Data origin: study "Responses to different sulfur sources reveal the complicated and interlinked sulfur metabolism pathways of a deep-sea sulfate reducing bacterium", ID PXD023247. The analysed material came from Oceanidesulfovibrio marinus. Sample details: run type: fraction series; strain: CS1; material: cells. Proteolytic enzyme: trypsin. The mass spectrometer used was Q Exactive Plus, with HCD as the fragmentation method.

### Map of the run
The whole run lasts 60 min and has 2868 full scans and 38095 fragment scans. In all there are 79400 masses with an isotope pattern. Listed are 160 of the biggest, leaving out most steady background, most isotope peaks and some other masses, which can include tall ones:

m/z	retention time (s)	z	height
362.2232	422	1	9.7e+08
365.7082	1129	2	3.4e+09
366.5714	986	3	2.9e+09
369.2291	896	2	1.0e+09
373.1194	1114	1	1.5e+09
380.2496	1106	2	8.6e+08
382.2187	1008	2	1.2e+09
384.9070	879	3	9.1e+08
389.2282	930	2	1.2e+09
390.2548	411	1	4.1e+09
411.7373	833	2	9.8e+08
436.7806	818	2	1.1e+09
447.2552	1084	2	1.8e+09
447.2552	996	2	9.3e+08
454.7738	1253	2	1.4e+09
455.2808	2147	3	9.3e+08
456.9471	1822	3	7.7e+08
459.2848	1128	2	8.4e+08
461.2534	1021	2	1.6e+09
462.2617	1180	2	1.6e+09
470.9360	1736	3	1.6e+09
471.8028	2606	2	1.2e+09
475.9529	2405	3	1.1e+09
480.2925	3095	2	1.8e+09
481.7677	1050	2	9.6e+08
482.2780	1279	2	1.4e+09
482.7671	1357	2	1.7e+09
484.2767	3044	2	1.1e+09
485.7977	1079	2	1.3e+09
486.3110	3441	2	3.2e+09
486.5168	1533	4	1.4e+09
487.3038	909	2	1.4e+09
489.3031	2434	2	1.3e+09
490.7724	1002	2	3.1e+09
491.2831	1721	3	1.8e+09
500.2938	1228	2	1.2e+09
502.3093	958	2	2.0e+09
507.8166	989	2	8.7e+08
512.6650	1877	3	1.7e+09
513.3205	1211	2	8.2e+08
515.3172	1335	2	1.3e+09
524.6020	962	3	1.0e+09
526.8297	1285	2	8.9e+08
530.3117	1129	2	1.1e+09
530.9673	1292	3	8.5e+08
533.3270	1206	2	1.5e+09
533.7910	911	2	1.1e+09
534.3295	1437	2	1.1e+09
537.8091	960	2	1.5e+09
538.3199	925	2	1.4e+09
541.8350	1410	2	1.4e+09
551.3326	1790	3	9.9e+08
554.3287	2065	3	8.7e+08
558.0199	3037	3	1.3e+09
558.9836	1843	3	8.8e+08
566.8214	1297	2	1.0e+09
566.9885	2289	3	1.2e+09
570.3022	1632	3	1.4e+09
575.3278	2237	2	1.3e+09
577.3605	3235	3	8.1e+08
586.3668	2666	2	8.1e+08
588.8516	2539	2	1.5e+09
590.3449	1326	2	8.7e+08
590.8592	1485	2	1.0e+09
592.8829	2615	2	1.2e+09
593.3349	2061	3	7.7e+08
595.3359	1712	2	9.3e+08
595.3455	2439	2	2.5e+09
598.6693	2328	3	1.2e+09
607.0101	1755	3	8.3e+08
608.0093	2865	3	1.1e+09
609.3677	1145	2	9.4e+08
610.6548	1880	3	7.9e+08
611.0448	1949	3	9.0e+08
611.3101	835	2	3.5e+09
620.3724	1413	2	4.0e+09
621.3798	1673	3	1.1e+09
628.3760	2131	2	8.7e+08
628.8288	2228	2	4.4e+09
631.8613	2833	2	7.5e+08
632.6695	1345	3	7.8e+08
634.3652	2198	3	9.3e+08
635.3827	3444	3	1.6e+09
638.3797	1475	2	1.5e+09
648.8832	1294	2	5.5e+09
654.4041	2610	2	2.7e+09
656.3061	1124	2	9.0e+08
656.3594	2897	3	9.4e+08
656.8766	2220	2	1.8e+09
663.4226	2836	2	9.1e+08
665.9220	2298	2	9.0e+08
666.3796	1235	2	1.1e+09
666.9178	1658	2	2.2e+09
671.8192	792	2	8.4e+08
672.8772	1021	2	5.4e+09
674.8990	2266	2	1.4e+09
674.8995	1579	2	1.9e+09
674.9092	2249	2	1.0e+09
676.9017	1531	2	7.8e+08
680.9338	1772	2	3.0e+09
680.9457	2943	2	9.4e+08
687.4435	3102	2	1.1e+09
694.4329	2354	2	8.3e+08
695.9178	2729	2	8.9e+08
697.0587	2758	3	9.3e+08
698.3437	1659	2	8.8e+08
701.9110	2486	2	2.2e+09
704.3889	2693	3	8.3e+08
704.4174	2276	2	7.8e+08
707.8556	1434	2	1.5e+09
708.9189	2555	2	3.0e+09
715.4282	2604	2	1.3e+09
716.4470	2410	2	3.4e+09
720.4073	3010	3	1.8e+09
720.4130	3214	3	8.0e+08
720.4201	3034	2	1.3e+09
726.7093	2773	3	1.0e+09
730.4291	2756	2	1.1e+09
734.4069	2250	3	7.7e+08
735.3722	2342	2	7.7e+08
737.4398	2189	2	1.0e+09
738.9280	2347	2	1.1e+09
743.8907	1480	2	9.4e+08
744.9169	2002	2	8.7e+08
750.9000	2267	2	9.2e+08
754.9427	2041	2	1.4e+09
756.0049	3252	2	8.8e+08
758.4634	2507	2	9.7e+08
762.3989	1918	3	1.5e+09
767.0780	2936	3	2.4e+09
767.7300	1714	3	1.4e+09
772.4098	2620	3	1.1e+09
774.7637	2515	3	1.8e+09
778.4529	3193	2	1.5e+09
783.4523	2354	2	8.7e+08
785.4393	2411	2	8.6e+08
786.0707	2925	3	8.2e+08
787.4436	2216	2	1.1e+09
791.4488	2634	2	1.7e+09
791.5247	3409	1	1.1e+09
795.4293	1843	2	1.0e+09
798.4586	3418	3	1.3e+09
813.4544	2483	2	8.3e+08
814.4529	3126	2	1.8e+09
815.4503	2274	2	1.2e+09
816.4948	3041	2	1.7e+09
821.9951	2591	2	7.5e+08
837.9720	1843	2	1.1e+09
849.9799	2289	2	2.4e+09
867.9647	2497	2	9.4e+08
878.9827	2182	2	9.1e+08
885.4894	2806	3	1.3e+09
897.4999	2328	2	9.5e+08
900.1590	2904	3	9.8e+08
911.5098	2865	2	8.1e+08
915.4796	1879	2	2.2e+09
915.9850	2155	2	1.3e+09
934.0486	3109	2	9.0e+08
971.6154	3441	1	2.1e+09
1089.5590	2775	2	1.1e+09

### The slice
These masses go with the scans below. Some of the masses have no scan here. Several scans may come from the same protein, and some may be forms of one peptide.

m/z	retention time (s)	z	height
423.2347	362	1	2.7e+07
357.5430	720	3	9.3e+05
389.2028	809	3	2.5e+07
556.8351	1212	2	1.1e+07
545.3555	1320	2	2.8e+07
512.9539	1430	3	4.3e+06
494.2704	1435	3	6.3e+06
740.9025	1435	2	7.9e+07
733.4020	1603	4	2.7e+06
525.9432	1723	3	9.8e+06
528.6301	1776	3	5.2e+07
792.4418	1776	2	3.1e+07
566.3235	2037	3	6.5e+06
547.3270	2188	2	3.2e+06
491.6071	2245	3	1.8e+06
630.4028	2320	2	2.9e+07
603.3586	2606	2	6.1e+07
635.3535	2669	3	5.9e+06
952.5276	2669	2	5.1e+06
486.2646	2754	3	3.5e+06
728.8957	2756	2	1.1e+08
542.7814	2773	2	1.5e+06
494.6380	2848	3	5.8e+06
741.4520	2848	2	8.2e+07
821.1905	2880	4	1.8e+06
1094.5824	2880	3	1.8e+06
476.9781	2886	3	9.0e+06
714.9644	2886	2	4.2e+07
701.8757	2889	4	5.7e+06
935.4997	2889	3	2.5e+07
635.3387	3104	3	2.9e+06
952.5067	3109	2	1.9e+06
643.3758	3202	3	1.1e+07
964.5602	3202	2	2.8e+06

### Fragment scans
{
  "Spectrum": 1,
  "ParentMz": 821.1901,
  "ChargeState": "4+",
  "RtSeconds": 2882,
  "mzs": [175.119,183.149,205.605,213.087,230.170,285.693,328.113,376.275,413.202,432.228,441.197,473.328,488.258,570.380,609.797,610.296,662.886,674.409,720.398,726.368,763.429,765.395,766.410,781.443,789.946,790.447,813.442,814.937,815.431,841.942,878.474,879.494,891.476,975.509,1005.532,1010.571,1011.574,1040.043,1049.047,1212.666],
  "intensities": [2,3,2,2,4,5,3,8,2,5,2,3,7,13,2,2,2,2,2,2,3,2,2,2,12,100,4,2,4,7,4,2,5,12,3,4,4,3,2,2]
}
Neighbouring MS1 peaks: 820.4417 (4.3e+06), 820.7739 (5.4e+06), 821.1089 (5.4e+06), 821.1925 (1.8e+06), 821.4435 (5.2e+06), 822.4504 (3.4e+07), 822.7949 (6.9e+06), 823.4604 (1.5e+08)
Top hit: (+229.16)-YFAGLADK(+229.16)DGGEVIDSPIPDSTSTVIR, high
From: Betaine-aldehyde dehydrogenase (betB, A0ABX6NKS1)
What each peak is:
975.509 y9
488.258 y9++
841.942 b12++
891.476 b13++
230.170 tag ion
1005.532 b15++
1040.043 b16-H2O++
763.429 y7
1049.047 b16++
720.398 b9++
781.443 b5
175.119 y1
662.886 b8++
413.202 internal-IDSP

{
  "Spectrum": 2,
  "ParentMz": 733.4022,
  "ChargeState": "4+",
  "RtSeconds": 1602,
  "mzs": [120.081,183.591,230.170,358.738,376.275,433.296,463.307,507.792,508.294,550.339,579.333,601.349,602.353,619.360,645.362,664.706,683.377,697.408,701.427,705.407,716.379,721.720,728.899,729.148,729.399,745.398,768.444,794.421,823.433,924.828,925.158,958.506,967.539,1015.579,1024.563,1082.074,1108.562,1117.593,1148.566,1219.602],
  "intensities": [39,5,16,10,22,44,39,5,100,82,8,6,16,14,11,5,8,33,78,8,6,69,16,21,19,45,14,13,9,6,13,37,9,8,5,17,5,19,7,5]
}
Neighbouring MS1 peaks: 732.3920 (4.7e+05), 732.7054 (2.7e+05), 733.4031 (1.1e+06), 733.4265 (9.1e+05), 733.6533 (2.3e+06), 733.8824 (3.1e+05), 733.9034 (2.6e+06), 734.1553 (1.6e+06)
Top hit: (+229.16)-EK(+229.16)PSDPVRPVSPGEGGDAFSSK(+229.16), high
From: Polymer-forming cytoskeletal protein (DQK91_09285, A0A6P1ZJG3)
What each peak is:
508.294 b5++
550.339 y3
721.720 b17+++
745.398 b18+++
120.081 imm(F)
463.307 y2
958.506 y17++
697.408 y4
376.275 y1
729.148 precursor-NH3++++
729.399 precursor-NH3++++ isotope
1117.593 b18++
1082.074 b17++
728.899 precursor-H2O++++
602.353 b13+++
230.170 tag ion
768.444 y5
794.421 b19+++
645.362 b14+++
358.738 b2++
823.433 b20+++
967.539 b14++
1015.579 b5
683.377 b16+++
1024.563 b16++

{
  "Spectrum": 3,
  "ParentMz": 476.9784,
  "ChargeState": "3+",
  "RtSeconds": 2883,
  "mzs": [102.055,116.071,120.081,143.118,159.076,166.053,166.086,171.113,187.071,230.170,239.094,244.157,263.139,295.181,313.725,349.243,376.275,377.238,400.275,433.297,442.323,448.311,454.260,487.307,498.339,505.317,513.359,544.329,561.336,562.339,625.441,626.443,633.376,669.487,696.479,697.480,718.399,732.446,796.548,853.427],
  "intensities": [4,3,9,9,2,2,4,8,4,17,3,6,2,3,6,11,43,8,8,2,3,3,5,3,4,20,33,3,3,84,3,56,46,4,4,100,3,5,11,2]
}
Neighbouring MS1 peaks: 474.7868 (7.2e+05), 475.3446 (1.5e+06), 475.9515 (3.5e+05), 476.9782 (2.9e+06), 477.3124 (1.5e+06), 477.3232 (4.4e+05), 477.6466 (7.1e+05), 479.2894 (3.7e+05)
Top hit: (+229.16)-GLLLAVAGEK(+229.16), very high
From: DNA polymerase I (E8L03_15100, A0ABX6NIY4)
What each peak is:
697.480 b5
562.339 y3
626.443 b4
633.376 y4
376.275 y1
513.359 b3
505.317 y2
230.170 tag ion
796.548 b6
143.118 internal-AV-CO
400.275 b2
171.113 internal-AV
244.157 y2-H2O++
732.446 y5
187.071 internal-GE
102.055 imm(E)
669.487 a5
487.307 y2-H2O
544.329 y3-H2O
159.076 internal-GE-CO

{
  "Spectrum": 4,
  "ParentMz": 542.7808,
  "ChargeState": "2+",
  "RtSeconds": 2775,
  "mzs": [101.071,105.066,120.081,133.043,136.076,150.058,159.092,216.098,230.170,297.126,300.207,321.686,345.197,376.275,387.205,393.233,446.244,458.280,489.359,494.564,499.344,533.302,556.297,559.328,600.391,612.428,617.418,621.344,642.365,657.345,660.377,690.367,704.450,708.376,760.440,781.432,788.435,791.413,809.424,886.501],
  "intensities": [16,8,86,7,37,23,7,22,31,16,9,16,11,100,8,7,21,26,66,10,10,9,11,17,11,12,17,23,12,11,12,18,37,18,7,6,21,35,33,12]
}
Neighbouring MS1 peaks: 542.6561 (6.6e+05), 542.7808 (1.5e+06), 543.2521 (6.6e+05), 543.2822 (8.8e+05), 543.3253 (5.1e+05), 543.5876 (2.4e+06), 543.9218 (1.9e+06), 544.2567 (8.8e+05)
Top hit: (+229.16)-TDLTQFM, very high
From: FAD-dependent oxidoreductase (E8L03_18010, A0ABX6NJ63)
What each peak is:
120.081 imm(F)
230.170 tag ion
150.058 y1
788.435 b5
446.244 b2
559.328 b3
101.071 imm(Q)
297.126 y2
642.365 b4-H2O
660.377 b4
760.440 a5

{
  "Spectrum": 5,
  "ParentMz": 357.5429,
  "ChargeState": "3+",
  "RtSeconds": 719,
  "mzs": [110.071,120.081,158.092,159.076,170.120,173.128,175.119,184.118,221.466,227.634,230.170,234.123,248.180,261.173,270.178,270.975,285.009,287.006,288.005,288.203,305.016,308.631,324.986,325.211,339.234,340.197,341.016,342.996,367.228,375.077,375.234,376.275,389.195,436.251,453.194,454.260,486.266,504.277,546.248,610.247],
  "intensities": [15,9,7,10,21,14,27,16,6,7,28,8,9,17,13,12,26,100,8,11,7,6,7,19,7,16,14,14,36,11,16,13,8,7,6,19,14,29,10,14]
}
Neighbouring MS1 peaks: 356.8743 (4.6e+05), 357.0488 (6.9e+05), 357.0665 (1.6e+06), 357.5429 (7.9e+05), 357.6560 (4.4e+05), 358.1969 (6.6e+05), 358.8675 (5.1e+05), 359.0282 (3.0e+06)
Top hit: (+229.16)-HSIESIR, very high
From: Phosphoenolpyruvate synthase (E8L03_10395, A0ABX6NGQ3)
What each peak is:
367.228 b1
504.277 y4
230.170 tag ion
175.119 y1
454.260 b2
184.118 b1++
375.234 y3
110.071 imm(H)
486.266 y4-H2O
288.203 y2
339.234 a1
436.251 b2-H2O
158.092 y1-NH3
227.634 b2++

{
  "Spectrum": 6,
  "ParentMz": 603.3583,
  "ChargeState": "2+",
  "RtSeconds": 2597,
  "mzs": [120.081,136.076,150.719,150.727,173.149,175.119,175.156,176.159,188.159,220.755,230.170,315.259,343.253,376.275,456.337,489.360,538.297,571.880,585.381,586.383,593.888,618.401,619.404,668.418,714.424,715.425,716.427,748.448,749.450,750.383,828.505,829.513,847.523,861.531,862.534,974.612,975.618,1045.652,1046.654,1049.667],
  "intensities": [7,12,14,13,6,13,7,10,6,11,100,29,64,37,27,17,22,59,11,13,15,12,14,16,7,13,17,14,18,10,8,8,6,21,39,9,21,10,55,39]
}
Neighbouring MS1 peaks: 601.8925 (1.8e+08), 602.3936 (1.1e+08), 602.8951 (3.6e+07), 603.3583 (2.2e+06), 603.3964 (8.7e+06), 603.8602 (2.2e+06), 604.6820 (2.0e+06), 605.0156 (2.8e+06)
Top hit: (+229.16)-LLPDLYSR, high
From: DNA polymerase I (E8L03_15100, A0ABX6NIY4)
What each peak is:
230.170 tag ion
343.253 b1
315.259 a1
456.337 b2
538.297 y4
668.418 b4
175.119 y1
136.076 imm(Y)
750.383 y6

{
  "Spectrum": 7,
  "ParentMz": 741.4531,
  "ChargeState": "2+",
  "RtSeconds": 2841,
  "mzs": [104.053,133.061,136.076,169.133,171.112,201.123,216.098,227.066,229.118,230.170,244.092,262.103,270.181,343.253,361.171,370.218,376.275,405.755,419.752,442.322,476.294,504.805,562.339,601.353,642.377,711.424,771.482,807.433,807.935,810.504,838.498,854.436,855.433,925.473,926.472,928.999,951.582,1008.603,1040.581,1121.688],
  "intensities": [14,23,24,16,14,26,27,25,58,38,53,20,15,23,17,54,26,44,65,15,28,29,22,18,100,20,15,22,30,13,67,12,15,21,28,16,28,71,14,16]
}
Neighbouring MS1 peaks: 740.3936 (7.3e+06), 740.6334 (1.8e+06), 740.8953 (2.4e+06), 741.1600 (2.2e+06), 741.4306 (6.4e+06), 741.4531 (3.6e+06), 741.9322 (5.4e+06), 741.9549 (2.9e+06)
Top hit: (+229.16)-LVTLDSFTK(+229.16), high
From: DNA polymerase I (E8L03_15100, A0ABX6NIY4)
What each peak is:
230.170 tag ion
376.275 y1
343.253 b1
711.424 y4
771.482 b5
442.322 b2
1040.581 y7

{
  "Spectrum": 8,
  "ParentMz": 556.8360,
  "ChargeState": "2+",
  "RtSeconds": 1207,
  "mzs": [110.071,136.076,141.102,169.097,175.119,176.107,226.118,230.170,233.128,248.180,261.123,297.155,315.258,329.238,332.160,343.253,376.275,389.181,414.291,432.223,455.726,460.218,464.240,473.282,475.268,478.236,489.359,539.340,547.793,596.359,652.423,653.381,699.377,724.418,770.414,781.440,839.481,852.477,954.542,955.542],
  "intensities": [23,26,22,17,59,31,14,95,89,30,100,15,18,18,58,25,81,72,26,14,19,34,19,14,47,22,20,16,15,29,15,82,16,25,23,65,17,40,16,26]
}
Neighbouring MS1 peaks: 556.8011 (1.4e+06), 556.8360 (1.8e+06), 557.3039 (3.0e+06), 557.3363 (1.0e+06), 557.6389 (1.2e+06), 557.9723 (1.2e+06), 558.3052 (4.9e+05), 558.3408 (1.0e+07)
Top hit: (+229.16)-IAPEQAVR, moderate
From: Phosphoenolpyruvate synthase (E8L03_10395, A0ABX6NGQ3), if the peptide is right
What each peak is:
230.170 tag ion
175.119 y1
414.291 b2
343.253 b1
770.414 y7
315.258 a1
839.481 b6
699.377 y6
473.282 y4

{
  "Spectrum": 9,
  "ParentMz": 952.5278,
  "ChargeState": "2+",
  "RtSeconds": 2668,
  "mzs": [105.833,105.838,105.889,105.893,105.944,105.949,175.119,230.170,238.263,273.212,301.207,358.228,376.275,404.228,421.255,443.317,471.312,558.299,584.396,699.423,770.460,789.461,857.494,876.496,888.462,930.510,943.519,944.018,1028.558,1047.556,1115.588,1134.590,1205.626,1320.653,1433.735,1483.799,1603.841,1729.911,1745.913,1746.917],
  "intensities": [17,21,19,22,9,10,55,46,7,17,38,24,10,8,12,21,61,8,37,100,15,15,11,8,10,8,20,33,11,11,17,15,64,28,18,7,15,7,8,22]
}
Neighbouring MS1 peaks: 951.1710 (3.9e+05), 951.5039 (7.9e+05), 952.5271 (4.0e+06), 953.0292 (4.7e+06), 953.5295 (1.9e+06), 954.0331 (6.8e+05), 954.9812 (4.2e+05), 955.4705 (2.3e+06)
Top hit: (+229.16)-AGLIDASGNSPTGIFVR, very high
From: Phosphoenolpyruvate synthase (E8L03_10395, A0ABX6NGQ3)
What each peak is:
699.423 b5
1205.626 y12
471.312 b3
175.119 y1
230.170 tag ion
301.207 b1
584.396 b4
944.018 precursor-NH3++
1320.653 y13
358.228 b2
443.317 a3
943.519 precursor-H2O++
1433.735 y14
1115.588 b10
273.212 a1
770.460 b6
1134.590 y11
1603.841 y16
789.461 y7
421.255 y3
857.494 b7
1047.556 y10
1028.558 b9
404.228 y3-NH3
876.496 y8
1483.799 b14

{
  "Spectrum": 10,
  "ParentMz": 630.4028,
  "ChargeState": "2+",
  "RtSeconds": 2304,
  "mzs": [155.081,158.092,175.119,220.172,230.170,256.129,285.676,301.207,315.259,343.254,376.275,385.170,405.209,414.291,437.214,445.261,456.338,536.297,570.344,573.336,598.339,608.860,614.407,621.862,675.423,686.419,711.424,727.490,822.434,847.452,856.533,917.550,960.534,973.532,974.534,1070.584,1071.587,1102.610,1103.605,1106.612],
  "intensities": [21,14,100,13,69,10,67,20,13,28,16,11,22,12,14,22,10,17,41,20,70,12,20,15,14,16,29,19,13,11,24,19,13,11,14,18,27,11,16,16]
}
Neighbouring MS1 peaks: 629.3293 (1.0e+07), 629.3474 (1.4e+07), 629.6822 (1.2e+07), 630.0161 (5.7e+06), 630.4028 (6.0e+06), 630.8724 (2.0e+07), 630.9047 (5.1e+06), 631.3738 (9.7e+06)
Top hit: (+229.16)-LIEALDK(+229.16), very low; else (+229.16)-IIEGLEK(+229.16), very low
The fragments do not clearly separate these candidates.
From: Fe-S-containing hydro-lyase (DQK91_21625, A0A6P1ZAK1), if the peptide is right
What each peak is under the best match:
230.170 tag ion
343.254 b1
917.550 y6
376.275 y1
675.423 y4
315.259 a1
456.338 b2

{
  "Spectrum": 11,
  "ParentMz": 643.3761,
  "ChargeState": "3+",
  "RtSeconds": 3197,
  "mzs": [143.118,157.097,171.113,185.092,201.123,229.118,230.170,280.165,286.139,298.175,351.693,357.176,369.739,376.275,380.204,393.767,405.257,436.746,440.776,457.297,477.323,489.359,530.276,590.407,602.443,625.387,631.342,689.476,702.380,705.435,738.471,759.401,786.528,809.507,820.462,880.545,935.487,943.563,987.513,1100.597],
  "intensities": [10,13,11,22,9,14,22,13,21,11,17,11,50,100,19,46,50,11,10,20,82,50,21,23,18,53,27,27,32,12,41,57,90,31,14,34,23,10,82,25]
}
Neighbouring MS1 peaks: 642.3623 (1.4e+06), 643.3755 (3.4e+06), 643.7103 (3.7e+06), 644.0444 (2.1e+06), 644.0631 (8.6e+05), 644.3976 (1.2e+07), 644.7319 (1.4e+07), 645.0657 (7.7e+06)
Top hit: (+229.16)-NLPALAALDDDLTK(+229.16), very high
From: Phosphoenolpyruvate synthase (E8L03_10395, A0ABX6NGQ3)
What each peak is:
376.275 y1
477.323 y2
625.387 b4
738.471 b5
880.545 b7
809.507 b6
935.487 y6
590.407 y3
230.170 tag ion
457.297 b2
820.462 y5
705.435 y4

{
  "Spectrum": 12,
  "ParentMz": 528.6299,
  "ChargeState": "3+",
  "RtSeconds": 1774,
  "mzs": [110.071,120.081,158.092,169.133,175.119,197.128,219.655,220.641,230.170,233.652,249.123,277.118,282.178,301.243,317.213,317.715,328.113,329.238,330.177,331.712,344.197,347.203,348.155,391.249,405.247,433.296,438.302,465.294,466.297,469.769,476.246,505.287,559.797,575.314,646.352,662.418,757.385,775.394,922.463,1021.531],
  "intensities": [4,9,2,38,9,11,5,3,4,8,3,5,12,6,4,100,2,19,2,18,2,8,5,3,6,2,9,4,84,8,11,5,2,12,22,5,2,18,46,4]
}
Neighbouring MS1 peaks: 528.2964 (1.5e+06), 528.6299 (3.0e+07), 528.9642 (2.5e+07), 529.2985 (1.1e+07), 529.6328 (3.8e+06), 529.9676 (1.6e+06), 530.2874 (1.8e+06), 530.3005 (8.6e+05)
Top hit: (+229.16)-VHPVFEAVETAR, very high
From: DNA polymerase I (E8L03_15100, A0ABX6NIY4)
What each peak is:
466.297 b2
922.463 y8
169.133 internal-PV-CO
646.352 y6
329.238 b1
331.712 b4++
775.394 y7
575.314 y5
282.178 b3++
197.128 internal-PV
476.246 y4
438.302 a2
120.081 imm(F)
175.119 y1
469.769 b6++
233.652 b2++
347.203 y3
405.247 b5++
301.243 a1
348.155 internal-FEA
662.418 b4
277.118 internal-FE
505.287 b7++
1021.531 y9
230.170 tag ion
110.071 imm(H)
249.123 internal-FE-CO
344.197 internal-PVF
158.092 y1-NH3
330.177 y3-NH3
559.797 y10++
757.385 y7-H2O

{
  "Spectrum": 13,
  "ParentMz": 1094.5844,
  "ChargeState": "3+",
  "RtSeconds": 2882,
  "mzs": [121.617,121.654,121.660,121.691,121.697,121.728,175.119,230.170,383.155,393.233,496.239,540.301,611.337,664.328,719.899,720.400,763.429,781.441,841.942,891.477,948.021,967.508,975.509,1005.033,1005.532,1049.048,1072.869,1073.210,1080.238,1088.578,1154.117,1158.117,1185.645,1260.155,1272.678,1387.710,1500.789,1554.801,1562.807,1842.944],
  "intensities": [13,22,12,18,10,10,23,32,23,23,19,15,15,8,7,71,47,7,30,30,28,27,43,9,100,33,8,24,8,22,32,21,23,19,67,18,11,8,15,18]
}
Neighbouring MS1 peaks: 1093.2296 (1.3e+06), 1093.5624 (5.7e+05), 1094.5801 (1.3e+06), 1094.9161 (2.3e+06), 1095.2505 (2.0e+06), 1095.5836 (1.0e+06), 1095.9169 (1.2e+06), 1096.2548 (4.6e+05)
The same neutral mass as scan 1, in a different charge state and at about the same time. Recurring here: scan 1's b9++, b12++, b13++, b15++, b16++, y1, y7 and y9.
Top hit: (+229.16)-YFAGLADK(+229.16)DGGEVIDSPIPDSTSTVIR, very high
From: Betaine-aldehyde dehydrogenase (betB, A0ABX6NKS1)
What each peak is:
1005.532 b15++
720.400 b9++
1272.678 y12
763.429 y7
975.509 y9
1049.048 b16++
1154.117 b18++
230.170 tag ion
891.477 b13++
841.942 b12++
948.021 b14++
967.508 b7
175.119 y1
1185.645 y11
393.233 b1
1158.117 y20++
1260.155 b20++
1387.710 y13
1842.944 y18
540.301 b2
611.337 b3
1500.789 y14
781.441 b5

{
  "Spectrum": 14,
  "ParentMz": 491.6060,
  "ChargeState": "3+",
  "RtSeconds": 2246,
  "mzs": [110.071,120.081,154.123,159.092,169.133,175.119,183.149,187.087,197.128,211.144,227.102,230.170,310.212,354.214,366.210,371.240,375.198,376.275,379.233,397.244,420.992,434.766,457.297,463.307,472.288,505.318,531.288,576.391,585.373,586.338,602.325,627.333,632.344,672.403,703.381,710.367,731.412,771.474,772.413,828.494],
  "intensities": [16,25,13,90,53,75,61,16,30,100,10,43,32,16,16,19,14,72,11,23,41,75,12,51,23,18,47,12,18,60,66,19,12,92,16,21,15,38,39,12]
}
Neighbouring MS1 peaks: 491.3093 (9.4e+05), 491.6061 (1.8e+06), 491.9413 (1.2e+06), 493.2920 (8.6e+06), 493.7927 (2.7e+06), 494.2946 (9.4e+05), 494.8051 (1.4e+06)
Top hit: (+229.16)-VGAEWVAGVAER, very high
From: FAD-dependent oxidoreductase (E8L03_18010, A0ABX6NJ63)
What each peak is:
159.092 imm(W)
175.119 y1
602.325 y6
586.338 b4
531.288 y5
230.170 tag ion
772.413 b5
375.198 y3
457.297 b3

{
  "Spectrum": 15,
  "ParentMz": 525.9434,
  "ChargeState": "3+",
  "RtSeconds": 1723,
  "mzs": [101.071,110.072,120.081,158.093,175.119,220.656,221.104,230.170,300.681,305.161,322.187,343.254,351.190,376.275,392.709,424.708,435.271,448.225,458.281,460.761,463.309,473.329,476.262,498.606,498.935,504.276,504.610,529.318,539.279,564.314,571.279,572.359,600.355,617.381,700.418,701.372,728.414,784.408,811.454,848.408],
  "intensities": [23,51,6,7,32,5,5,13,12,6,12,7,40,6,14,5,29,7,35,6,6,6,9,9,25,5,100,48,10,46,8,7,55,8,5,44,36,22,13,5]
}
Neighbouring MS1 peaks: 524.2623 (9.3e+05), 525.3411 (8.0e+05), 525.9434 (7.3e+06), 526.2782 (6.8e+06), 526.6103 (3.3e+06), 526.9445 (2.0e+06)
Top hit: (+229.16)-LDAAQM(+15.99)HELFR, very high
From: DNA polymerase I (E8L03_15100, A0ABX6NIY4)
What each peak is:
504.610 precursor-CH4SO+++
600.355 b4
110.072 imm(H)
529.318 b3
564.314 y4
701.372 y5
351.190 y5++
728.414 b5
458.281 b2
175.119 y1
435.271 y3
101.071 imm(Q)
784.408 y6-CH4SO
392.709 y6-CH4SO++
811.454 b6-CH4SO
230.170 tag ion
322.187 y2
571.279 b8++
343.254 b1
158.093 y1-NH3
572.359 a4
305.161 y2-NH3
120.081 imm(F)
700.418 a5
848.408 y6
424.708 y6++

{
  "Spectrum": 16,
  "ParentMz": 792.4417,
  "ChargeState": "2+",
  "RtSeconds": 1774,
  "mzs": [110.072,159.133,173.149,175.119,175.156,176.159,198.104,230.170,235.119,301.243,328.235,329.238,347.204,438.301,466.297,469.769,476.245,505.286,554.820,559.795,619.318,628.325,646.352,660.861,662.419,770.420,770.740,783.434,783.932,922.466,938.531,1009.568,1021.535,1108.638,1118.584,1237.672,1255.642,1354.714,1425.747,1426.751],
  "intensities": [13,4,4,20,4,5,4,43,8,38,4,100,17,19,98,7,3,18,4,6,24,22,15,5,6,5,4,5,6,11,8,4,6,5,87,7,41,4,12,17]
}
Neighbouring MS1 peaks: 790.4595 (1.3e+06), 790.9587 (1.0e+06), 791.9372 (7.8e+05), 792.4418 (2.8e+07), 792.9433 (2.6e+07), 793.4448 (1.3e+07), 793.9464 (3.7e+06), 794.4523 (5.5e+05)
The same neutral mass as scan 12, in a different charge state and at about the same time. Recurring here: scan 12's b7++, y1, y3, y4, y6, y8, y9 and y10++.
Top hit: (+229.16)-VHPVFEAVETAR, very high
From: DNA polymerase I (E8L03_15100, A0ABX6NIY4)
What each peak is:
329.238 b1
466.297 b2
1118.584 y10
230.170 tag ion
1255.642 y11
301.243 a1
619.318 y11-H2O++
628.325 y11++
175.119 y1
438.301 a2
505.286 b7++
347.204 y3
646.352 y6
110.072 imm(H)
922.466 y8
938.531 b6
235.119 internal-HP
1237.672 b9
469.769 b6++
1021.535 y9
783.932 precursor-NH3++
662.419 b4
559.795 y10++
1108.638 b8
783.434 precursor-H2O++
660.861 b10-H2O++
1009.568 b7
554.820 b8++
476.245 y4

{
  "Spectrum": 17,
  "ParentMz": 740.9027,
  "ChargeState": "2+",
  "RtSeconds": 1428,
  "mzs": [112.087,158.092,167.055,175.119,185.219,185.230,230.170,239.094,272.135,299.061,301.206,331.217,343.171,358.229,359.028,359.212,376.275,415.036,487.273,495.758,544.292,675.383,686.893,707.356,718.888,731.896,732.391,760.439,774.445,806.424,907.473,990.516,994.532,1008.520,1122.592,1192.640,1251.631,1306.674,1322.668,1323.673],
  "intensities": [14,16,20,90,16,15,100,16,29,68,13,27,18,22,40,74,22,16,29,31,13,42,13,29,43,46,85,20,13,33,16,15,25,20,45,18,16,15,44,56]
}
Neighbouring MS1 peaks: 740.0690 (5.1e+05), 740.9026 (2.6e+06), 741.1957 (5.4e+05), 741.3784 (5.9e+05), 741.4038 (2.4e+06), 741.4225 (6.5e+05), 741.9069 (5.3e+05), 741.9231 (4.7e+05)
Top hit: (+229.16)-EQGYVTTLANR, very high
From: DNA polymerase I (E8L03_15100, A0ABX6NIY4)
What each peak is:
230.170 tag ion
175.119 y1
732.391 precursor-NH3++
359.212 b1
731.896 precursor-H2O++
1122.592 y10
675.383 y6
806.424 b5
487.273 b2
707.356 b4
272.135 y2-NH3
331.217 a1
994.532 y9
1008.520 b7
343.171 y3-NH3
1192.640 b9
907.473 b6
158.092 y1-NH3
1306.674 b10
990.516 b7-H2O
112.087 imm(R-NH3)
774.445 y7
544.292 b3

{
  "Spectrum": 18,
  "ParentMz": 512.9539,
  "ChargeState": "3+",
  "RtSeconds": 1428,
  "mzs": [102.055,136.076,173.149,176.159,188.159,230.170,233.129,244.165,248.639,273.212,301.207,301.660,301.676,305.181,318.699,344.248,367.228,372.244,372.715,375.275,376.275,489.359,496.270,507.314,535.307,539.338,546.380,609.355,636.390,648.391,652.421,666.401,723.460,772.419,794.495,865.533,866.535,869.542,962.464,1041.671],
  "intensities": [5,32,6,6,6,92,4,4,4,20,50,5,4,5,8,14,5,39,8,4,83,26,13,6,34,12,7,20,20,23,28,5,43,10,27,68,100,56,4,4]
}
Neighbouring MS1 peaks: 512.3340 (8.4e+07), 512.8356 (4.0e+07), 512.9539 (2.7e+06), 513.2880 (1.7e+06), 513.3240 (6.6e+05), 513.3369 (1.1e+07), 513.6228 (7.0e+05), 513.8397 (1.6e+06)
Top hit: (+229.16)-HELYEPYK(+229.16), very high
From: DNA polymerase I (E8L03_15100, A0ABX6NIY4)
What each peak is:
230.170 tag ion
376.275 y1
136.076 imm(Y)
636.390 y3
609.355 b3
496.270 b2
539.338 y2
772.419 b4
318.699 y3++
305.181 b3++
102.055 imm(E)
367.228 b1
248.639 b2++

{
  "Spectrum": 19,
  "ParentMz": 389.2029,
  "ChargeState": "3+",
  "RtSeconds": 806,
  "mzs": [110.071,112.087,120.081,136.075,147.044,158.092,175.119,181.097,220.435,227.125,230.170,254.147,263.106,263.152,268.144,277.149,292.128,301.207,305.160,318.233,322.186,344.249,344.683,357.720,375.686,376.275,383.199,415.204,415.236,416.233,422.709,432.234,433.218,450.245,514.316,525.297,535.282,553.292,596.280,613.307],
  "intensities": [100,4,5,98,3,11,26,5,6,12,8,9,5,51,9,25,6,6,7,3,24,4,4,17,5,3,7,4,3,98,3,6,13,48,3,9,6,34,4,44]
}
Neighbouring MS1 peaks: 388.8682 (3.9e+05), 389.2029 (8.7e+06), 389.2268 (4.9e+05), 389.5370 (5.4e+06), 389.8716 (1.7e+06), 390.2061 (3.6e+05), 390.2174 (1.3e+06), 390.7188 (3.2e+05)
Top hit: (+229.16)-EMPEQFR, low
From: HDOD domain-containing protein (DQK91_12115, A0A6P1ZFJ6), if the peptide is right
What each peak is:
450.245 y3
175.119 y1
322.186 y2
433.218 y3-NH3
158.092 y1-NH3
230.170 tag ion
383.199 precursor-H2O+++
305.160 y2-NH3
432.234 y3-H2O
120.081 imm(F)
112.087 imm(R-NH3)

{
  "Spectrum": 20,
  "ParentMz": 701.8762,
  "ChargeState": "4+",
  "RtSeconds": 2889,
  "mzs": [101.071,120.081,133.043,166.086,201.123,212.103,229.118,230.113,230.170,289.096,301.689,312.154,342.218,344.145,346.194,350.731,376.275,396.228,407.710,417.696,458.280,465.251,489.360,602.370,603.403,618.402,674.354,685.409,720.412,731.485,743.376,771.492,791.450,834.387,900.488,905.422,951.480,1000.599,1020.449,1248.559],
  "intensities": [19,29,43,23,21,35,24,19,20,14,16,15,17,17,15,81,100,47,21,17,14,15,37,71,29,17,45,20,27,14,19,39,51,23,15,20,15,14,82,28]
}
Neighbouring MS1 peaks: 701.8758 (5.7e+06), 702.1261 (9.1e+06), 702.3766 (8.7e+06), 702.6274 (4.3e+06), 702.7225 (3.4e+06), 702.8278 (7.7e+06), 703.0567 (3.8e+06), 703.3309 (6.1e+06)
Top hit: (+229.16)-LDTDC(+57.02)ADIDLTTLQTQAPNIK(+229.16), very high
From: DNA polymerase I (E8L03_15100, A0ABX6NIY4)
What each peak is:
376.275 y1
1020.449 b7
350.731 y4++
674.354 b4
133.043 imm(C(cam))
771.492 y5
489.360 y2
212.103 internal-PN
603.403 y3
1248.559 b9
229.118 internal-DI
834.387 b5
201.123 internal-DI-CO
230.170 tag ion
905.422 b6
101.071 imm(Q)
230.113 internal-QT
344.145 internal-DID
342.218 y4-NH3++
458.280 b2
1000.599 y7

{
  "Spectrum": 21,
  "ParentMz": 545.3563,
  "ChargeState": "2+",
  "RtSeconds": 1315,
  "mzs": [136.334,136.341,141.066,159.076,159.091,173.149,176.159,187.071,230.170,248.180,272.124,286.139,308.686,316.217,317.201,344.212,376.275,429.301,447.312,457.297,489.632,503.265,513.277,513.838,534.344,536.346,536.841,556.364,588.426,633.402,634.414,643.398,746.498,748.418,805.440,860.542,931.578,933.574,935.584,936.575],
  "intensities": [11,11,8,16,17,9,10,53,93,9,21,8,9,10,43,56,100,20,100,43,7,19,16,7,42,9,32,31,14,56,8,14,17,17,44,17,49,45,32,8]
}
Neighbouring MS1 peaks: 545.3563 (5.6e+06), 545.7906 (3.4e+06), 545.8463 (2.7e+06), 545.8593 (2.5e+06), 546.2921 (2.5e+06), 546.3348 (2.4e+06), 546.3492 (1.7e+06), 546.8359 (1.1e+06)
Top hit: (+229.16)-GGIVTGK(+229.16), moderate
From: Betaine-aldehyde dehydrogenase (betB, A0ABX6NKS1), if the peptide is right
What each peak is:
376.275 y1
230.170 tag ion
344.212 b2
457.297 b3
534.344 y3
536.841 precursor-NH3++
556.364 b4
429.301 a3
746.498 y5
316.217 a2
536.346 precursor-H2O++

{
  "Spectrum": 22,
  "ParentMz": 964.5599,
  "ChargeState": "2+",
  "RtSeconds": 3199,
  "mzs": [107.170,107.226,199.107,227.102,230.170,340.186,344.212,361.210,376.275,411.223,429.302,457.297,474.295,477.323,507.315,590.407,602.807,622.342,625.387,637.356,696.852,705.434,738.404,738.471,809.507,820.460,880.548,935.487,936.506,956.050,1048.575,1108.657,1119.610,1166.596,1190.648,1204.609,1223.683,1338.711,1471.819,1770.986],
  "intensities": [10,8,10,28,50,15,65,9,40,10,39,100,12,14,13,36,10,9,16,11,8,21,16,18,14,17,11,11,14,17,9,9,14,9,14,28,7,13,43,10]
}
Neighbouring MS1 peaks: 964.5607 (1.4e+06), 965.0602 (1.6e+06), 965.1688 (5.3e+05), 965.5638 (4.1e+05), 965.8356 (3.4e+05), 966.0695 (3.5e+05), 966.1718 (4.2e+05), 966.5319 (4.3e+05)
The same neutral mass as scan 11, in a different charge state and at about the same time. Shared peaks include scan 11's b6, b7, y1, y2, y3, y4, y5 and y6.
Top hit: (+229.16)-NLPALAALDDDLTK(+229.16), very high
From: Phosphoenolpyruvate synthase (E8L03_10395, A0ABX6NGQ3)
What each peak is:
457.297 b2
344.212 b1
230.170 tag ion
1471.819 y12
376.275 y1
429.302 a2
590.407 y3
705.434 y4
738.471 b5
820.460 y5
956.050 precursor-NH3++
625.387 b4
809.507 b6
1190.648 y9
477.323 y2
1119.610 y8
1338.711 b11
935.487 y6
880.548 b7
1108.657 b9
1048.575 y7
1223.683 b10

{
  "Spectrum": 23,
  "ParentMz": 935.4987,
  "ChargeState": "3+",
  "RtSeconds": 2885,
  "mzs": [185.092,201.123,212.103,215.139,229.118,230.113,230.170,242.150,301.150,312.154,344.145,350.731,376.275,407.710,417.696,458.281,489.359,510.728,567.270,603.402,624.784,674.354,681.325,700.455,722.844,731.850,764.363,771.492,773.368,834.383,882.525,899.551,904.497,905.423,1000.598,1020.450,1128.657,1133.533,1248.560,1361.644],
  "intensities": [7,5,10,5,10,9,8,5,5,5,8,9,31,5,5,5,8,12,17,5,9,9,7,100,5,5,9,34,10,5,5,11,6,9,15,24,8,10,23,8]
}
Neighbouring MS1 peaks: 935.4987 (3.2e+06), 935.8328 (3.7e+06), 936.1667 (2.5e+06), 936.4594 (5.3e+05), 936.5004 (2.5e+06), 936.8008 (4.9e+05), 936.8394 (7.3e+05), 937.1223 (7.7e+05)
Same neutral mass as scan 20, in a different charge state and at about the same time. Shared peaks include that scan's b7, b9, y1, y2, y3, y4++, y5 and y7.
Top hit: (+229.16)-LDTDC(+57.02)ADIDLTTLQTQAPNIK(+229.16), very high
From: DNA polymerase I (E8L03_15100, A0ABX6NIY4)
What each peak is:
700.455 y4
771.492 y5
376.275 y1
1020.450 b7
1248.560 b9
1000.598 y7
899.551 y6
212.103 internal-PN
1133.533 b8
229.118 internal-DI
674.354 b4
350.731 y4++
230.113 internal-QT
905.423 b6
1128.657 y8
344.145 internal-DID
1361.644 b10
489.359 y2
230.170 tag ion
834.383 b5
882.525 y6-NH3
242.150 internal-LQ
603.402 y3
301.150 internal-TQA
215.139 internal-LT
458.281 b2
201.123 internal-DI-CO

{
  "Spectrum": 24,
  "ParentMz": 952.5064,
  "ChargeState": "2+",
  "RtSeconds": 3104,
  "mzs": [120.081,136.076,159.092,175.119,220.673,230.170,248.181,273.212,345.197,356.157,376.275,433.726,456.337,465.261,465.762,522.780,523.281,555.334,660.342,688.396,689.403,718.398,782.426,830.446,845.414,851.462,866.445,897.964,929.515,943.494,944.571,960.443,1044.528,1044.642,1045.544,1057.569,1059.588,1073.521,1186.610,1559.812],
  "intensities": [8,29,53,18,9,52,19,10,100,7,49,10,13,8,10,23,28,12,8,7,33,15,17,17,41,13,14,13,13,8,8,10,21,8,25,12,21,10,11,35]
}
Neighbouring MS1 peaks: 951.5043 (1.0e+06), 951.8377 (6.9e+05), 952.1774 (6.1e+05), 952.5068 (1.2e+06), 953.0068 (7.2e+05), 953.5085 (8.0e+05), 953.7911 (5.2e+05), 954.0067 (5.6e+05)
Top hit: (+229.16)-DPLYLIDGSTYVYR, very high
From: DNA polymerase I (E8L03_15100, A0ABX6NIY4)
What each peak is:
345.197 b1
230.170 tag ion
845.414 y7
1559.812 y13
136.076 imm(Y)
1059.588 b7
175.119 y1
718.398 b4
555.334 b3
1186.610 y10
960.443 y8
1073.521 y9
944.571 b6
943.494 precursor-H2O++

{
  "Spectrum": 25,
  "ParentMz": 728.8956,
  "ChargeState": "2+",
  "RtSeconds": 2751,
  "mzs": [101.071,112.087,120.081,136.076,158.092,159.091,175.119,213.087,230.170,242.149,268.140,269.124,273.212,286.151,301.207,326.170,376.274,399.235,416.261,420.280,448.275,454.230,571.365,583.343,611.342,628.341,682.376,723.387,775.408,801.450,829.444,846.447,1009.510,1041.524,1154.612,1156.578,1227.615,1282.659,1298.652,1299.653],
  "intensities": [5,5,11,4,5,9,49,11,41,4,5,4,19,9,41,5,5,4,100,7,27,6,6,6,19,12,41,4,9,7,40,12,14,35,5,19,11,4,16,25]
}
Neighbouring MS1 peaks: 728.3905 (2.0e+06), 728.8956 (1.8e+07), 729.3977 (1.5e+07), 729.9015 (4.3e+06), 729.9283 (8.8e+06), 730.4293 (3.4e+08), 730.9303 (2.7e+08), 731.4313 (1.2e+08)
Top hit: (+229.16)-AFYAFPDLQR, very high
From: DNA polymerase I (E8L03_15100, A0ABX6NIY4)
What each peak is:
416.261 y3
175.119 y1
230.170 tag ion
682.376 b4
301.207 b1
829.444 b5
1041.524 b7
448.275 b2
611.342 b3
1156.578 y9
273.212 a1
1009.510 y8
628.341 y5
846.447 y7
120.081 imm(F)
213.087 internal-PD
286.151 y2-NH3
775.408 y6
801.450 a5
420.280 a2
454.230 internal-PDLQ
583.343 a3
101.071 imm(Q)
158.092 y1-NH3
1154.612 b8
326.170 internal-PDL
112.087 imm(R-NH3)
1282.659 b9
136.076 imm(Y)
242.149 internal-LQ
399.235 y3-NH3

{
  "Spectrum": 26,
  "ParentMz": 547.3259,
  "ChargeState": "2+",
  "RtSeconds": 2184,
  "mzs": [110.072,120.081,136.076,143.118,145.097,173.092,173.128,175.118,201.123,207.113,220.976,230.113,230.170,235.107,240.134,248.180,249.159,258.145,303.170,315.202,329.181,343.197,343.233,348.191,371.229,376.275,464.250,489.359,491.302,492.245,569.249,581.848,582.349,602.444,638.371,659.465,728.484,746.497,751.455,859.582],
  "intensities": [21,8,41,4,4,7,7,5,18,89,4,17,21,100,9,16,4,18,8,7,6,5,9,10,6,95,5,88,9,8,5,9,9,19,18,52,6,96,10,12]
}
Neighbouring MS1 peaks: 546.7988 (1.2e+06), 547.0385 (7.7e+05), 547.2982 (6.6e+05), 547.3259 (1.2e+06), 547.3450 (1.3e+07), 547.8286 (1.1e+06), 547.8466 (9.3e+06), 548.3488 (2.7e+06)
Top hit: TAGLLFDK(+229.16), very high
From: DNA polymerase I (E8L03_15100, A0ABX6NIY4)
What each peak is:
376.275 y1
230.170 tag ion
638.371 y3
230.113 b3
751.455 y4
491.302 y2
120.081 imm(F)
315.202 a4
173.092 b2
343.197 b4
145.097 a2

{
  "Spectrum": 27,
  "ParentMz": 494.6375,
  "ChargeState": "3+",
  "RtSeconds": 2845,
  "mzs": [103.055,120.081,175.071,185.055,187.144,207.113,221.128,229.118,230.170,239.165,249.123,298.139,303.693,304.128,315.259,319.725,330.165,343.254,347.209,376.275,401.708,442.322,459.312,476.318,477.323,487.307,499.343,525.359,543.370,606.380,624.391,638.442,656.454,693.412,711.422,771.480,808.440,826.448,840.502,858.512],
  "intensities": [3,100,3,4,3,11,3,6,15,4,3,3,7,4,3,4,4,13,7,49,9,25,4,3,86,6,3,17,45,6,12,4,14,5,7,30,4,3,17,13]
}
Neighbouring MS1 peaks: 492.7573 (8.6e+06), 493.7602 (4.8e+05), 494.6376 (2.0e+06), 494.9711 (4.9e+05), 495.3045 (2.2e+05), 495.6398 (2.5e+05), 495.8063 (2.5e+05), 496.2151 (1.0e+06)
Same neutral mass as scan 7, in a different charge state and at about the same time. The peaks in common include that scan's b1, b2, b5, y1 and y4.
Top hit: (+229.16)-LVTLDSFTK(+229.16), very high
From: DNA polymerase I (E8L03_15100, A0ABX6NIY4)
What each peak is:
120.081 imm(F)
477.323 y2
376.275 y1
543.370 b3
771.480 b5
442.322 b2
525.359 b3-H2O
840.502 b6-H2O
230.170 tag ion
656.454 b4
858.512 b6
343.254 b1
624.391 y3
711.422 y4
347.209 y4-H2O++
303.693 y3-H2O++
606.380 y3-H2O
229.118 internal-LD
693.412 y4-H2O
808.440 y5-H2O
239.165 y2++
330.165 internal-TLD
459.312 y2-H2O
638.442 b4-H2O
221.128 internal-FT-CO
826.448 y5
315.259 a1
249.123 internal-FT

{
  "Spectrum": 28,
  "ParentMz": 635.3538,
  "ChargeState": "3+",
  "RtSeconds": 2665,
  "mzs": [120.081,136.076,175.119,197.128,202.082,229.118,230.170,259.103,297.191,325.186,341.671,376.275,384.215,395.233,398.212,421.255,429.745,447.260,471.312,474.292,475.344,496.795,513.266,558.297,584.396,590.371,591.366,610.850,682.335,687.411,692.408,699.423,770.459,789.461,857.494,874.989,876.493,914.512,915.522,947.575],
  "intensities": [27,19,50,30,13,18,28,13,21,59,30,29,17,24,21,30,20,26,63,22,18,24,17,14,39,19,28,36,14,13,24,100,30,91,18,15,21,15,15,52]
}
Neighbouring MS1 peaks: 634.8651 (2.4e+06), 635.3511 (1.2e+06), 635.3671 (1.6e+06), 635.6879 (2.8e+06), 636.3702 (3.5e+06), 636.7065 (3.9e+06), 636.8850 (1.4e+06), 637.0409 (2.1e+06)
The same neutral mass as scan 9, in a different charge state and at about the same time. Shared peaks include that scan's b4, b5, b6, b7, y1, y3, y7 and y8.
Top hit: (+229.16)-AGLIDASGNSPTGIFVR, very high
From: Phosphoenolpyruvate synthase (E8L03_10395, A0ABX6NGQ3)
What each peak is:
699.423 b5
789.461 y7
471.312 b3
175.119 y1
584.396 b4
421.255 y3
770.459 b6
230.170 tag ion
591.366 y5
120.081 imm(F)
395.233 y7++
692.408 y6
876.493 y8
429.745 y8-H2O++
857.494 b7
229.118 internal-ID
915.522 b8 isotope
914.512 b8
259.103 internal-SGN
202.082 internal-NS

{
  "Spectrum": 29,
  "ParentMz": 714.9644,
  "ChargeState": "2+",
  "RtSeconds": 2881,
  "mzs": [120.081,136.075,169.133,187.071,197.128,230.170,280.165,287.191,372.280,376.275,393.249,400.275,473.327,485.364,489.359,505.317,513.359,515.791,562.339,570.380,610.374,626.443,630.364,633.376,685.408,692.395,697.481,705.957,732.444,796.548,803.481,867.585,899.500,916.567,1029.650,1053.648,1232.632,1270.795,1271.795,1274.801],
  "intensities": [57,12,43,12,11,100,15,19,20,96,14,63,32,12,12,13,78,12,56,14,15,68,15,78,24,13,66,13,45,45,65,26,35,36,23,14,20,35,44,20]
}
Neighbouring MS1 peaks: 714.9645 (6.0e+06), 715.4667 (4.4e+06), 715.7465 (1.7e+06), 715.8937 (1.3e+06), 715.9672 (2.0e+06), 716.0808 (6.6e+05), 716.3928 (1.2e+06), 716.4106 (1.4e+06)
Same neutral mass as scan 3, at another charge and at about the same time. Recurring here: scan 3's b4, b5, b6, y1, y2, y3, y4 and y5.
Top hit: (+229.16)-GLLLAVAGEK(+229.16), very high
From: DNA polymerase I (E8L03_15100, A0ABX6NIY4)
What each peak is:
230.170 tag ion
376.275 y1
633.376 y4
513.359 b3
626.443 b4
697.481 b5
803.481 y6
400.275 b2
562.339 y3
796.548 b6
732.444 y5
916.567 y7
867.585 b7
1029.650 y8
372.280 a2
287.191 b1
1053.648 b9
705.957 precursor-H2O++
505.317 y2
485.364 a3
187.071 internal-GE

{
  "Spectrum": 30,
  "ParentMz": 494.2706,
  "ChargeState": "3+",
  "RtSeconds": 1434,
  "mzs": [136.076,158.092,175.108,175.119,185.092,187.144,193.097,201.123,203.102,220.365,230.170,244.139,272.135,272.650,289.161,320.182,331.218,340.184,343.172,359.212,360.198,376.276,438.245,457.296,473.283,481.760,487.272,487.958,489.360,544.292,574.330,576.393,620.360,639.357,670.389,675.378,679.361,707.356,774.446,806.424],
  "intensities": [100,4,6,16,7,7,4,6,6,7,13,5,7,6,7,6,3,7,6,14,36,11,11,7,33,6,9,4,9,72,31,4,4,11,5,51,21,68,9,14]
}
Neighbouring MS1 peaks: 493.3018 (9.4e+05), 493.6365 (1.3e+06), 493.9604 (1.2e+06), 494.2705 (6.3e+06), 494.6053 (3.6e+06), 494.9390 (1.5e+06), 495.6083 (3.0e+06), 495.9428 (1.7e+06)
The same neutral mass as scan 17, at another charge and at about the same time. The peaks in common include that scan's b1, b2, b3, b4, b5, y1, y6 and y7.
Top hit: (+229.16)-EQGYVTTLANR, very high
From: DNA polymerase I (E8L03_15100, A0ABX6NIY4)
What each peak is:
136.076 imm(Y)
544.292 b3
707.356 b4
675.378 y6
360.198 y3
473.283 y4
574.330 y5
679.361 a4
175.119 y1
806.424 b5
359.212 b1
230.170 tag ion
487.272 b2
774.446 y7
185.092 internal-TT-H2O
289.161 y2
272.135 y2-NH3
201.123 internal-VT
203.102 internal-TT
175.108 internal-TT-CO
343.172 y3-NH3
158.092 y1-NH3
331.218 a1

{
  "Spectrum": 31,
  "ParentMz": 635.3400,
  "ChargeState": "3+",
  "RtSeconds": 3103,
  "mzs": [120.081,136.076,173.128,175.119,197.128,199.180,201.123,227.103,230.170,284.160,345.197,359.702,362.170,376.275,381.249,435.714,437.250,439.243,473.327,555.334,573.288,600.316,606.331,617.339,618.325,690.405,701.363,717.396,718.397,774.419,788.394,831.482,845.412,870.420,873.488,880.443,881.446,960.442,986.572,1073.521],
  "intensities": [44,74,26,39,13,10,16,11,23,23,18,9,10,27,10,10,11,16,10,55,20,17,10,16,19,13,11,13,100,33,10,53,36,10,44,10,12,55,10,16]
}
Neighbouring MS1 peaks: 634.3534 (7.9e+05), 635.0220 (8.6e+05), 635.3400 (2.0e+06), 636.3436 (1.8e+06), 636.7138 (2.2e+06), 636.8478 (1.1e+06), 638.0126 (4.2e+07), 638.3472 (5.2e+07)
The same neutral mass as scan 24, in a different charge state and at about the same time. Shared peaks include scan 24's b1, b3, b4, y1, y7, y8 and y9.
Top hit: (+229.16)-DPLYLIDGSTYVYR, very high
From: DNA polymerase I (E8L03_15100, A0ABX6NIY4)
What each peak is:
718.397 b4
136.076 imm(Y)
555.334 b3
960.442 y8
831.482 b5
175.119 y1
845.412 y7
230.170 tag ion
345.197 b1
600.316 y4
1073.521 y9
690.405 a4
437.250 y3
701.363 y5
788.394 y6

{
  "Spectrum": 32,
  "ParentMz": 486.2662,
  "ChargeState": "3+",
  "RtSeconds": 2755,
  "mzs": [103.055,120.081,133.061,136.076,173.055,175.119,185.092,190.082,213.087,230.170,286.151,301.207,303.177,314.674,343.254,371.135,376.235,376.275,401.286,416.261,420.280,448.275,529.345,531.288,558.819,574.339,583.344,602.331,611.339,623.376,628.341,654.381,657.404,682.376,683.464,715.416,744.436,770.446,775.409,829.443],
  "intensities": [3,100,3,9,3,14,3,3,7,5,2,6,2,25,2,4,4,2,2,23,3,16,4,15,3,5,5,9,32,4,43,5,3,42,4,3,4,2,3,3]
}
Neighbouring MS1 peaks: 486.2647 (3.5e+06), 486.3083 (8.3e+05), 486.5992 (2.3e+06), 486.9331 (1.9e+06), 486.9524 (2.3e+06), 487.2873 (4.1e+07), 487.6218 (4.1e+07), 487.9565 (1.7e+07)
The same neutral mass as scan 25, at another charge and at about the same time. Recurring here: that scan's b2, b3, b4, b5, y1, y3, y5 and y6.
Top hit: (+229.16)-AFYAFPDLQR, very high
From: DNA polymerase I (E8L03_15100, A0ABX6NIY4)
What each peak is:
120.081 imm(F)
628.341 y5
682.376 b4
611.339 b3
314.674 y5++
416.261 y3
448.275 b2
531.288 y4
175.119 y1
136.076 imm(Y)
213.087 internal-PD
301.207 b1
230.170 tag ion
583.344 a3
654.381 a4
829.443 b5
185.092 internal-PD-CO
775.409 y6
420.280 a2
303.177 y2
286.151 y2-NH3

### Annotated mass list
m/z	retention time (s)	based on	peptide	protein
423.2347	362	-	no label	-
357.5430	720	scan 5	(+229.16)-HSIESIR	Phosphoenolpyruvate synthase (A0ABX6NGQ3)
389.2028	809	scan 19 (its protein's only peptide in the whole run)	(+229.16)-EMPEQFR (only a guess)	HDOD domain-containing protein (A0A6P1ZFJ6), if the peptide is right (rests on one peptide)
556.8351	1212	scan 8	(+229.16)-IAPEQAVR (uncertain)	Phosphoenolpyruvate synthase (A0ABX6NGQ3), if the peptide is right
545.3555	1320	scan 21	(+229.16)-GGIVTGK(+229.16) (uncertain)	betB, if the peptide is right
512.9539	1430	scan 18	(+229.16)-HELYEPYK(+229.16)	DNA polymerase I (A0ABX6NIY4)
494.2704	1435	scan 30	(+229.16)-EQGYVTTLANR	DNA polymerase I (A0ABX6NIY4)
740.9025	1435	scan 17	(+229.16)-EQGYVTTLANR	DNA polymerase I (A0ABX6NIY4)
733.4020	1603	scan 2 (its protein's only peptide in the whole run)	(+229.16)-EK(+229.16)PSDPVRPVSPGEGGDAFSSK(+229.16)	Polymer-forming cytoskeletal protein (A0A6P1ZJG3) (rests on one peptide)
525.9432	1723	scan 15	(+229.16)-LDAAQM(+15.99)HELFR	DNA polymerase I (A0ABX6NIY4)
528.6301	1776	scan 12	(+229.16)-VHPVFEAVETAR	DNA polymerase I (A0ABX6NIY4)
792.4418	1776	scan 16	(+229.16)-VHPVFEAVETAR	DNA polymerase I (A0ABX6NIY4)
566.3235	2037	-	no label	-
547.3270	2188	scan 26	TAGLLFDK(+229.16)	DNA polymerase I (A0ABX6NIY4)
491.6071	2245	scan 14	(+229.16)-VGAEWVAGVAER	FAD-dependent oxidoreductase (A0ABX6NJ63)
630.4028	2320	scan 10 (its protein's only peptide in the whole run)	(+229.16)-LIEALDK(+229.16) (only a guess)	Fe-S-containing hydro-lyase (A0A6P1ZAK1), if the peptide is right (rests on one peptide)
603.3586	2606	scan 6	(+229.16)-LLPDLYSR	DNA polymerase I (A0ABX6NIY4)
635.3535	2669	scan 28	(+229.16)-AGLIDASGNSPTGIFVR	Phosphoenolpyruvate synthase (A0ABX6NGQ3)
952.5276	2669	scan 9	(+229.16)-AGLIDASGNSPTGIFVR	Phosphoenolpyruvate synthase (A0ABX6NGQ3)
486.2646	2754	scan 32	(+229.16)-AFYAFPDLQR	DNA polymerase I (A0ABX6NIY4)
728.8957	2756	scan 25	(+229.16)-AFYAFPDLQR	DNA polymerase I (A0ABX6NIY4)
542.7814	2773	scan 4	(+229.16)-TDLTQFM	FAD-dependent oxidoreductase (A0ABX6NJ63)
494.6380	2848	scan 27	(+229.16)-LVTLDSFTK(+229.16)	DNA polymerase I (A0ABX6NIY4)
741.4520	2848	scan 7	(+229.16)-LVTLDSFTK(+229.16)	DNA polymerase I (A0ABX6NIY4)
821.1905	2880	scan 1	(+229.16)-YFAGLADK(+229.16)DGGEVIDSPIPDSTSTVIR	betB
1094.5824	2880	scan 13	(+229.16)-YFAGLADK(+229.16)DGGEVIDSPIPDSTSTVIR	betB
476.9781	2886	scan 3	(+229.16)-GLLLAVAGEK(+229.16)	DNA polymerase I (A0ABX6NIY4)
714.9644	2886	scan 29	(+229.16)-GLLLAVAGEK(+229.16)	DNA polymerase I (A0ABX6NIY4)
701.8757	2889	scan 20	(+229.16)-LDTDC(+57.02)ADIDLTTLQTQAPNIK(+229.16)	DNA polymerase I (A0ABX6NIY4)
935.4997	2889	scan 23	(+229.16)-LDTDC(+57.02)ADIDLTTLQTQAPNIK(+229.16)	DNA polymerase I (A0ABX6NIY4)
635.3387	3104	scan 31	(+229.16)-DPLYLIDGSTYVYR	DNA polymerase I (A0ABX6NIY4)
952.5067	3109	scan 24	(+229.16)-DPLYLIDGSTYVYR	DNA polymerase I (A0ABX6NIY4)
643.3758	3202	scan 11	(+229.16)-NLPALAALDDDLTK(+229.16)	Phosphoenolpyruvate synthase (A0ABX6NGQ3)
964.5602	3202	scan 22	(+229.16)-NLPALAALDDDLTK(+229.16)	Phosphoenolpyruvate synthase (A0ABX6NGQ3)

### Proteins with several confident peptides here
- Scans 3, 6, 7, 12, 15, 16, 17, 18, 20, 23, 24, 25, 26, 27, 29, 30, 31 and 32: 11 peptides of DNA polymerase I (E8L03_15100, A0ABX6NIY4). These scans cover residues 12-35, 76-83, 165-173, 254-274, 348-357, 390-401, 454-464, 674-681, 748-758 and 761-768 of its 871 residues.
- Scans 4 and 14: 2 peptides of FAD-dependent oxidoreductase (E8L03_18010, A0ABX6NJ63). These scans cover residues 89-95 and 211-222 of its 468 residues.
- Scans 5, 9, 11, 22 and 28: 3 peptides of Phosphoenolpyruvate synthase (E8L03_10395, A0ABX6NGQ3). These scans cover residues 786-792, 808-824 and 1032-1045 of its 1060 residues. Scan 8 may belong here too.